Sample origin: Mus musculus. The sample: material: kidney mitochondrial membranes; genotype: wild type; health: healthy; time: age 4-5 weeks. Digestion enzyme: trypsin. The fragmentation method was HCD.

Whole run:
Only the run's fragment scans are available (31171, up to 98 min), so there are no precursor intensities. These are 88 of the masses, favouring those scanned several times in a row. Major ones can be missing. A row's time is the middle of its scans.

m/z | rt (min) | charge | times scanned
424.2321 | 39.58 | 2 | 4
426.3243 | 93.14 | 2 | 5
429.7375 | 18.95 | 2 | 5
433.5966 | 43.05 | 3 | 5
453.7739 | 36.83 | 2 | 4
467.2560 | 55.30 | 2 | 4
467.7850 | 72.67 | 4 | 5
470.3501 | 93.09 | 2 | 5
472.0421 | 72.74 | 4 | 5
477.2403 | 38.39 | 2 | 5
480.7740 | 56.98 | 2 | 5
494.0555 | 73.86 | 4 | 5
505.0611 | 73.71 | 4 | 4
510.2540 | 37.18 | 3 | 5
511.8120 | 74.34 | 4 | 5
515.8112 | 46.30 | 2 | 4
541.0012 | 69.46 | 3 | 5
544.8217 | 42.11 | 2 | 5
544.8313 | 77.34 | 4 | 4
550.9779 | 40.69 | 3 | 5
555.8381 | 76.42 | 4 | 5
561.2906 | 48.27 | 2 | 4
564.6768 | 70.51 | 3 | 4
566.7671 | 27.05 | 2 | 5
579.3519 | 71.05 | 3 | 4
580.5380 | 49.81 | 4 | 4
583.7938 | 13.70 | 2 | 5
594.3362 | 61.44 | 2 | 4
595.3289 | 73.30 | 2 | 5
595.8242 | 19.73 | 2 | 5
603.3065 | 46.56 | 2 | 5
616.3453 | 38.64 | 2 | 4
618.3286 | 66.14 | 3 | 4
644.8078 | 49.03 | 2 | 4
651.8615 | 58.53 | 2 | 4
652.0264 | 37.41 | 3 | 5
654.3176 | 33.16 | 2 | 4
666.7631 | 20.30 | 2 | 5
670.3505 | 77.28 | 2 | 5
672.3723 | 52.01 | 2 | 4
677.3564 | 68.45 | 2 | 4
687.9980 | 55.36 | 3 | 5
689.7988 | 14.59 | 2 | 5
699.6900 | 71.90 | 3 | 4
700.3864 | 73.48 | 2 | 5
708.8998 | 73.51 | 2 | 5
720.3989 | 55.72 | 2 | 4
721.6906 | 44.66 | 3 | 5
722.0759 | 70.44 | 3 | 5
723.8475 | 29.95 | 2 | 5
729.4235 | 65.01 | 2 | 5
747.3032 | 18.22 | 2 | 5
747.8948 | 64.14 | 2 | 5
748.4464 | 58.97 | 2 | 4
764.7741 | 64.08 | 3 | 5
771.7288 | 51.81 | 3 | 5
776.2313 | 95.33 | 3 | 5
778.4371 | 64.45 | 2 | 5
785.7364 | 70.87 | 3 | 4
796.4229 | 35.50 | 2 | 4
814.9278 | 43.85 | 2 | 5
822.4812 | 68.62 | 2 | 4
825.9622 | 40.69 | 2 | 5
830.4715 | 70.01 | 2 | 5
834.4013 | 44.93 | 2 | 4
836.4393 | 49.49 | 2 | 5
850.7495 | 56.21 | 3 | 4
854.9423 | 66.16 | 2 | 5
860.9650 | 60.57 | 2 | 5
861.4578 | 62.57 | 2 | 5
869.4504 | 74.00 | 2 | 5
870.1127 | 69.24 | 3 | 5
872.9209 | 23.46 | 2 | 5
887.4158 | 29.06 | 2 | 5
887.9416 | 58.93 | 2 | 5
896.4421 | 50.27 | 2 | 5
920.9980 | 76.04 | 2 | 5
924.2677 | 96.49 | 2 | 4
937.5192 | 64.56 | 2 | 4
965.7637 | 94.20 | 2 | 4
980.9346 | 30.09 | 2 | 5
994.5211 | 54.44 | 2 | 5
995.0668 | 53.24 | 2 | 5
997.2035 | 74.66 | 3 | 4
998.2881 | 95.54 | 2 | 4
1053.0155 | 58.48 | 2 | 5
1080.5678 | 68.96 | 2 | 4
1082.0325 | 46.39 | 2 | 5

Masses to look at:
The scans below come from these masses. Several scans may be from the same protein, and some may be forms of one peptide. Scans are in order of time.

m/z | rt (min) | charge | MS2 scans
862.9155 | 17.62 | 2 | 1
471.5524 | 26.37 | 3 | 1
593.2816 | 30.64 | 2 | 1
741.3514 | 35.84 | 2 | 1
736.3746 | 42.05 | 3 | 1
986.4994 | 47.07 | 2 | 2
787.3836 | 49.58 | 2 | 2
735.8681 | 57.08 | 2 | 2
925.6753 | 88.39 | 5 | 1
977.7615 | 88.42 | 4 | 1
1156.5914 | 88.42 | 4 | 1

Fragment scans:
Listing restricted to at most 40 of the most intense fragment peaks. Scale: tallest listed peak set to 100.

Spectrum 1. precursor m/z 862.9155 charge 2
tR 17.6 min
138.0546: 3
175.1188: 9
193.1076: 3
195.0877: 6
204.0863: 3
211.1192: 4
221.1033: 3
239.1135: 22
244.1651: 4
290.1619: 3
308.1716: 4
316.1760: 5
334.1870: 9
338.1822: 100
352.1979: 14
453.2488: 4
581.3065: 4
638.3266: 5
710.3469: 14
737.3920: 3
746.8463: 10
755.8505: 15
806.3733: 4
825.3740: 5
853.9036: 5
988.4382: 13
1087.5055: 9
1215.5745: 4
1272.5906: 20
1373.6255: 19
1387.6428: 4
Peak identities: 338.1822 -> y2, 239.1135 -> int(TH), 1272.5906 -> y10, 1373.6255 -> y11, 755.8505 -> y12++, 352.1979 -> b3, 710.3469 -> y5, 988.4382 -> y7, 746.8463 -> y12-H2O++, 175.1188 -> y1, 1087.5055 -> y8, 334.1870 -> b3-H2O, 638.3266 -> b6, 825.3740 -> y6, 853.9036 -> precursor-H2O++, 806.3733 -> y13++, 453.2488 -> b4, 1387.6428 -> b12, 1215.5745 -> y9, 581.3065 -> y4, 211.1192 -> int(TH-CO), 737.3920 -> b7, 221.1033 -> int(TH-H2O)
Top candidate: ITHTGQVYDEKDYR
Reliability: very strong, 99%
Runners-up: none in contention
From: NADH dehydrogenase [ubiquinone] iron-sulfur protein 6, mitochondrial (Ndufs6, P52503)

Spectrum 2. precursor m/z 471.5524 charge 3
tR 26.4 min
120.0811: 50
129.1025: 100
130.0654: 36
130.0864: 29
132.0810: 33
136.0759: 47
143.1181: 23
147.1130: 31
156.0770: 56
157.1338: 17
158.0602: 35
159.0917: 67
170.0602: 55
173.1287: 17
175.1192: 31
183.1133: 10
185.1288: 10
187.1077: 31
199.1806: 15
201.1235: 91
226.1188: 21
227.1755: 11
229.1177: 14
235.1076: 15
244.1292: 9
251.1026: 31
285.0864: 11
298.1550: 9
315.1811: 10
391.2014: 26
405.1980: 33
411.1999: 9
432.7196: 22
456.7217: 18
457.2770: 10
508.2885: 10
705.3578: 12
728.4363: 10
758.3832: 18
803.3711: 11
Peak identities: 129.1025 -> y1-H2O, 159.0917 -> immonium W, 136.0759 -> immonium Y, 147.1130 -> y1, 130.0864 -> y1-NH3, 705.3578 -> y5
Top candidate: WDYDKN[Deamidated]EWKK
Reliability: weak, 55%
Runners-up: none in contention
From: Cytochrome c oxidase subunit 4 isoform 1, mitochondrial (Cox4i1, P19783), if the peptide is right

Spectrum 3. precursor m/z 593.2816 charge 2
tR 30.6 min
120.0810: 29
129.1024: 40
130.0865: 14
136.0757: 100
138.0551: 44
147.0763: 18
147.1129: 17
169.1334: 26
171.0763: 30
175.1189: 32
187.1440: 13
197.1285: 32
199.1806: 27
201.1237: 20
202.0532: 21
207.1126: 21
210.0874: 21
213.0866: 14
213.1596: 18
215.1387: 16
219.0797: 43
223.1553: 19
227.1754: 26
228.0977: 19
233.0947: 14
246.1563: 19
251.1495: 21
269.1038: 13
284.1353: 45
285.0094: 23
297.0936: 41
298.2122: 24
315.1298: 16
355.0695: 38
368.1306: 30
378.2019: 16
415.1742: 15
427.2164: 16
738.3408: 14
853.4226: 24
Peak identities: 284.1353 -> y2, 853.4226 -> y7, 228.0977 -> b3-H2O, 147.0763 -> y1, 315.1298 -> b4-H2O, 427.2164 -> y7++, 415.1742 -> y3
Top candidate: GSTSPDLLMHQ
Reliability: moderate, 80%
Runners-up: none in contention
From: Alpha-ketoglutarate dehydrogenase component 4 (Kgd4, Q9CQX8), if the peptide is right

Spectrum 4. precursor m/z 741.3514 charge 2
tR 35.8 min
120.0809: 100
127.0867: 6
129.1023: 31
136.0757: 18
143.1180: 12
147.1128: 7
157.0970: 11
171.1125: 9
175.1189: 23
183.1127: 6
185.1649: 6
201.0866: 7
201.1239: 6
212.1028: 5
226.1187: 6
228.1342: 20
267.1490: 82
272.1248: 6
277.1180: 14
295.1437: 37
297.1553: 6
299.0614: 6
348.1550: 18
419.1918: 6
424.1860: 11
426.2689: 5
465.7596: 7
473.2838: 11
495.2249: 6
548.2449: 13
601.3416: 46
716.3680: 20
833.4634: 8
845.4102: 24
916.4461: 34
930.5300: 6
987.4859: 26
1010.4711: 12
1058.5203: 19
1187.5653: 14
Peak identities: 120.0809 -> immonium F, 267.1490 -> a2, 601.3416 -> y6, 295.1437 -> b2, 916.4461 -> y9, 987.4859 -> y10, 845.4102 -> y8, 175.1189 -> y1, 716.3680 -> y7, 1058.5203 -> y11, 348.1550 -> int(FEA), 277.1180 -> int(FE), 1187.5653 -> y12, 548.2449 -> b5-H2O, 143.1180 -> int(GL-CO), 424.1860 -> b3, 473.2838 -> y4, 171.1125 -> int(GL), 201.0866 -> int(EA), 272.1248 -> int(EAA), 495.2249 -> b4, 419.1918 -> int(FEAA)
Top candidate: FFEAAAEDGAGLQR
Reliability: very strong, 99%
Runners-up: none in contention
From: MISP family member 3 (Misp3, A0A087WQ89)

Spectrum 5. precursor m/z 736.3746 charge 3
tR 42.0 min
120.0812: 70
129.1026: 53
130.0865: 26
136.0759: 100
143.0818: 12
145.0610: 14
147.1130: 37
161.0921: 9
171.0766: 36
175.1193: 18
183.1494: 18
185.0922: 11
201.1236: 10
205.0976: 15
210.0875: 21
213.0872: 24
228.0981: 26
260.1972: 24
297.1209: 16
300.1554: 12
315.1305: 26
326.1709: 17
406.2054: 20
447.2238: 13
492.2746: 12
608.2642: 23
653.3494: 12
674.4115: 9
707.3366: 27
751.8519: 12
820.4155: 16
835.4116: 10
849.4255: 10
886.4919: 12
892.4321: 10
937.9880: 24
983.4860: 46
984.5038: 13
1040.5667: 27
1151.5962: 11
Peak identities: 129.1026 -> y1-H2O, 147.1130 -> y1, 1040.5667 -> y10, 315.1305 -> b4-H2O, 228.0981 -> b3-H2O, 130.0865 -> y1-NH3, 937.9880 -> y17++, 260.1972 -> y2, 326.1709 -> int(PDL), 145.0610 -> b2, 886.4919 -> y8, 492.2746 -> y9++, 653.3494 -> y12++, 1151.5962 -> y11-NH3, 674.4115 -> y6
Top candidate: GSTSPDLLMHQGPPDTAEIIK
Reliability: strong, 90%
Runners-up: none in contention
From: Alpha-ketoglutarate dehydrogenase component 4 (Kgd4, Q9CQX8)

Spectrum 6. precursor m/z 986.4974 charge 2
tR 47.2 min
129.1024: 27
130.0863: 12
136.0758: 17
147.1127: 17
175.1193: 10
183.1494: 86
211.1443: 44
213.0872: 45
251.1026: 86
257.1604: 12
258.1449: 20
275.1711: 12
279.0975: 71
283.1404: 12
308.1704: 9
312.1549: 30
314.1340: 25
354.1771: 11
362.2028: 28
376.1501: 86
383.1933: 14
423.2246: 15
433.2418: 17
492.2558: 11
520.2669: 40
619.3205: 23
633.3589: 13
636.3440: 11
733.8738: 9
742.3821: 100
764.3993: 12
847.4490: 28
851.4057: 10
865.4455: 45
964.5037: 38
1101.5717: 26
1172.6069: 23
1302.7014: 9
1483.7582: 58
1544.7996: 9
Peak identities: 742.3821 -> y14++, 251.1026 -> a2, 183.1494 -> int(PL-CO), 376.1501 -> b3, 279.0975 -> b2, 1483.7582 -> y14, 213.0872 -> int(PD), 865.4455 -> y8, 211.1443 -> int(PL), 520.2669 -> y5, 964.5037 -> y9, 312.1549 -> int(PDV), 847.4490 -> y16++, 362.2028 -> y3, 129.1024 -> y1-H2O, 1101.5717 -> y10, 619.3205 -> int(PDVAHV), 1172.6069 -> y11, 258.1449 -> y2-NH3, 136.0758 -> immonium Y, 433.2418 -> y4, 147.1127 -> y1, 423.2246 -> int(PLPD), 383.1933 -> int(PDVA), 633.3589 -> y6, 130.0863 -> y1-NH3, 275.1711 -> y2, 764.3993 -> y7, 257.1604 -> y2-H2O, 636.3440 -> y12++, 308.1704 -> int(VAH), 733.8738 -> y14-NH3++
Top candidate: DYPLPDVAHVTMLSASQK
Reliability: very strong, 99%
Runners-up: none in contention
From: Cytochrome c oxidase subunit 4 isoform 1, mitochondrial (Cox4i1, P19783)

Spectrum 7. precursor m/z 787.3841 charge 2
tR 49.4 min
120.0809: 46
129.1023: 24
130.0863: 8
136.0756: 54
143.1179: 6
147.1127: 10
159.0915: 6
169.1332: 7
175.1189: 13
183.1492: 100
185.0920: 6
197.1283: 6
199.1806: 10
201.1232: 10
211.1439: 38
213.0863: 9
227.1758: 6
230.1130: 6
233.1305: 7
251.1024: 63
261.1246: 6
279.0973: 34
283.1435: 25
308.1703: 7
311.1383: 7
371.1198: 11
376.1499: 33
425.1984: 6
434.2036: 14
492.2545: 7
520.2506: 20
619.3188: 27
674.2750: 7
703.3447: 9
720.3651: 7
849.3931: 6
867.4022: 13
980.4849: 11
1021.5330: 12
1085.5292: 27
Compared with scan 6, this peptide measures about 398.23 Da lighter. The peaks in common include scan 6's b2 and b3. Shifted by that mass: scan 6's y10 to 703.3447 (y6 here), y14 to 1085.5292 (y10 here).
Peak identities: 251.1024 -> a2, 136.0756 -> immonium Y, 279.0973 -> b2, 376.1499 -> b3, 1085.5292 -> y10, 619.3188 -> int(PDVAHV), 520.2506 -> int(PDVAH), 1021.5330 -> y10-CH4SO, 201.1232 -> y2-H2O, 703.3447 -> y6, 308.1703 -> int(VAH)
Top candidate: DYPLPDVAHVTM[Oxidation]LS
Reliability: weak, 60%
Runners-up: none in contention
From: Cytochrome c oxidase subunit 4 isoform 1, mitochondrial (Cox4i1, P19783), if the peptide is right

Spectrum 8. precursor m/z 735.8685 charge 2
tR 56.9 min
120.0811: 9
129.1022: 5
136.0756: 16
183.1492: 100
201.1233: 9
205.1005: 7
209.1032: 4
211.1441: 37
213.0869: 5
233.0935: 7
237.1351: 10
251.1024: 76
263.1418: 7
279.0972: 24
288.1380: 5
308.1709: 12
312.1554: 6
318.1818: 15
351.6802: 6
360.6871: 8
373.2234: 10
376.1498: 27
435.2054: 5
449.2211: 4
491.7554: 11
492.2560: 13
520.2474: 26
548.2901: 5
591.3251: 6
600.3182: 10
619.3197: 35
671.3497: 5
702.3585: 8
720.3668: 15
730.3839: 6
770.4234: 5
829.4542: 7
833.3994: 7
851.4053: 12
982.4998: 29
Compared with scan 6, this peptide measures about 501.26 Da lighter. Shared peaks include that scan's b2 and b3. Shifted by that mass, divided by the ion's charge: scan 6's y7 to 263.1418 (y2 here), y10 to 600.3182 (y5 here), y11 to 671.3497 (y6 here), y14 to 982.4998 (y9 here), y14++ to 491.7554 (y9++ here).
Peak identities: 251.1024 -> a2, 619.3197 -> int(PDVAHV), 982.4998 -> y9, 376.1498 -> b3, 520.2474 -> int(PDVAH), 279.0972 -> b2, 136.0756 -> immonium Y, 492.2560 -> y9++ iso1, 308.1709 -> int(VAH), 491.7554 -> y9++, 600.3182 -> y5, 263.1418 -> y2, 312.1554 -> int(PDV), 548.2901 -> y10++, 671.3497 -> y6, 770.4234 -> y7
Top candidate: DYPLPDVAHVTML
Reliability: very strong, 99%
Runners-up: none in contention
From: Cytochrome c oxidase subunit 4 isoform 1, mitochondrial (Cox4i1, P19783)

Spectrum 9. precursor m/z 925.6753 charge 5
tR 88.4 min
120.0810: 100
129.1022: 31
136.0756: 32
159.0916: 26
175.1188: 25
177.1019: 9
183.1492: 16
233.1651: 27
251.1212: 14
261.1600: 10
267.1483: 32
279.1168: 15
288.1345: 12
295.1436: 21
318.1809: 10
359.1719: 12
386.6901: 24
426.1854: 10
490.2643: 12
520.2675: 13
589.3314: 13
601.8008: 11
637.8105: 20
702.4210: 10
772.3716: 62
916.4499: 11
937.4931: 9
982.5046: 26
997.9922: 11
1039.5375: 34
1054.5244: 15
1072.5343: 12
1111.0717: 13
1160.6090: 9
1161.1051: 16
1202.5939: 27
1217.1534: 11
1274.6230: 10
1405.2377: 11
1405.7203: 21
Peak identities: 120.0810 -> immonium F, 772.3716 -> y6, 1039.5375 -> y9, 267.1483 -> int(FF-CO), 136.0756 -> immonium Y, 233.1651 -> int(FI-CO), 1202.5939 -> y10, 982.5046 -> y8, 159.0916 -> immonium W, 175.1188 -> y1, 386.6901 -> y6++, 295.1436 -> int(FF), 637.8105 -> b12++, 1161.1051 -> y19++ iso1, 279.1168 -> int(MF), 1054.5244 -> y17++, 251.1212 -> int(MF-CO), 1111.0717 -> y18++, 520.2675 -> y9++, 359.1719 -> int(VGMA), 1072.5343 -> b10, 601.8008 -> y10++, 1405.2377 -> y24++, 1217.1534 -> y20++, 997.9922 -> y16++, 916.4499 -> b8, 426.1854 -> int(MFF), 318.1809 -> int(FIG), 1274.6230 -> b12, 261.1600 -> int(FI), 1160.6090 -> y19++
Top candidate: GTNEWKTVVGMAMFFIGFTALVLIWEKSYVYGPIPHTFDR isolated at M+3
Reliability: strong, 90%
Runners-up: none in contention
From: Cytochrome c oxidase subunit 4 isoform 1, mitochondrial (Cox4i1, P19783)

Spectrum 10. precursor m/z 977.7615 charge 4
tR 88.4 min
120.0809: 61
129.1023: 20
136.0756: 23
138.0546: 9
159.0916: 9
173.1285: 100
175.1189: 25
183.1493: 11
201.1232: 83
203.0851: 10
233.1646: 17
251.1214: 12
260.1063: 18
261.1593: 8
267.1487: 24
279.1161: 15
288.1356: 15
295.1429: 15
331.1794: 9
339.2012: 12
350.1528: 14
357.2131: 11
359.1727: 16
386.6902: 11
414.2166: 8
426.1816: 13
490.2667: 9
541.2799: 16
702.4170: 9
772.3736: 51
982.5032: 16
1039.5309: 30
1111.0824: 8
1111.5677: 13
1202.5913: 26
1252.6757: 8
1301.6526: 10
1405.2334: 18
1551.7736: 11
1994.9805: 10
Peak identities: 173.1285 -> a2, 201.1232 -> b2, 120.0809 -> immonium F, 772.3736 -> y6, 1039.5309 -> y9, 1202.5913 -> y10, 175.1189 -> y1, 267.1487 -> int(FF-CO), 136.0756 -> immonium Y, 1405.2334 -> y24++, 260.1063 -> int(GMA), 233.1646 -> int(FI-CO), 541.2799 -> b6-H2O, 359.1727 -> int(VGMA), 982.5032 -> y8, 288.1356 -> int(VGM), 295.1429 -> int(FF), 279.1161 -> int(MF), 350.1528 -> int(AMF), 426.1816 -> int(MFF), 251.1214 -> int(MF-CO), 339.2012 -> b4-H2O, 357.2131 -> b4, 1551.7736 -> y13, 386.6902 -> y6++, 1301.6526 -> b12, 203.0851 -> int(MA), 1994.9805 -> y16, 159.0916 -> immonium W, 1252.6757 -> y21++, 261.1593 -> int(FI), 1111.0824 -> y18++
Top candidate: TVVGMAMFFIGFTALVLIWEKSYVYGPIPHTFDR isolated at M+2
Reliability: strong, 90%
Runners-up: none in contention
From: Cytochrome c oxidase subunit 4 isoform 1, mitochondrial (Cox4i1, P19783)

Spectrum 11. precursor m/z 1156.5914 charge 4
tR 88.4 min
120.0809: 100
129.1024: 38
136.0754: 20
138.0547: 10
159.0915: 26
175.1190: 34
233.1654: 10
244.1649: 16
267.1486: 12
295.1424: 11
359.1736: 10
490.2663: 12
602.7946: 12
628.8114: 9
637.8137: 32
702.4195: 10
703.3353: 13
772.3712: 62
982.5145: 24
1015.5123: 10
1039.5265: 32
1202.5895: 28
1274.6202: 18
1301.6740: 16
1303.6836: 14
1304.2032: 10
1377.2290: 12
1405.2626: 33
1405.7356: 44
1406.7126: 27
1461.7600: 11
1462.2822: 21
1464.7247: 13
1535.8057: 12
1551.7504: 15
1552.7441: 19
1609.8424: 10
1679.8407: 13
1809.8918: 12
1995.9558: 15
Peak identities: 120.0809 -> immonium F, 772.3712 -> y6, 175.1190 -> y1, 1405.2626 -> y24++, 637.8137 -> b12++, 1039.5265 -> y9, 1202.5895 -> y10, 159.0915 -> immonium W, 982.5145 -> y8, 136.0754 -> immonium Y, 1552.7441 -> b14, 1274.6202 -> b12, 1301.6740 -> y11, 1551.7504 -> y13, 1464.7247 -> y12, 1679.8407 -> y14, 703.3353 -> b13++, 267.1486 -> int(FF-CO), 1535.8057 -> b27++, 295.1424 -> int(FF), 1461.7600 -> y25++, 359.1736 -> int(VGMA), 1015.5123 -> b9, 628.8114 -> b12-H2O++
Top candidate: GTNEWKTVVGMAMFFIGFTALVLIWEKSYVYGPIPHTFDR isolated at M+2
Reliability: strong, 90%
Runners-up: none in contention
From: Cytochrome c oxidase subunit 4 isoform 1, mitochondrial (Cox4i1, P19783)

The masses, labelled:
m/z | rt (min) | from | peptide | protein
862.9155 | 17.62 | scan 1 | ITHTGQVYDEKDYR | Ndufs6
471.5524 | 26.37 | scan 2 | WDYDKN[Deamidated]EWKK (uncertain) | Cox4i1, if the peptide is right
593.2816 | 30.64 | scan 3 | GSTSPDLLMHQ (uncertain) | Kgd4, if the peptide is right
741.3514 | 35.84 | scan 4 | FFEAAAEDGAGLQR | Misp3
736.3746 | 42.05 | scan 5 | GSTSPDLLMHQGPPDTAEIIK | Kgd4
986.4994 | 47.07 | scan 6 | DYPLPDVAHVTMLSASQK | Cox4i1
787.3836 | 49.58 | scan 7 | DYPLPDVAHVTM[Oxidation]LS (uncertain) | Cox4i1, if the peptide is right
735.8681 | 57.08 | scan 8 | DYPLPDVAHVTML | Cox4i1
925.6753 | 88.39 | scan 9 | GTNEWKTVVGMAMFFIGFTALVLIWEKSYVYGPIPHTFDR isolated at M+3 | Cox4i1
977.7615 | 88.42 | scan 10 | TVVGMAMFFIGFTALVLIWEKSYVYGPIPHTFDR isolated at M+2 | Cox4i1
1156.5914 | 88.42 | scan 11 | GTNEWKTVVGMAMFFIGFTALVLIWEKSYVYGPIPHTFDR isolated at M+2 | Cox4i1

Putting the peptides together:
- Scans 6, 8, 9, 10 and 11: 4 peptides of Cytochrome c oxidase subunit 4 isoform 1, mitochondrial (Cox4i1, P19783). These scans cover residues 43-60 and 96-135 of its 169 residues. Scans 2 and 7 may belong here too.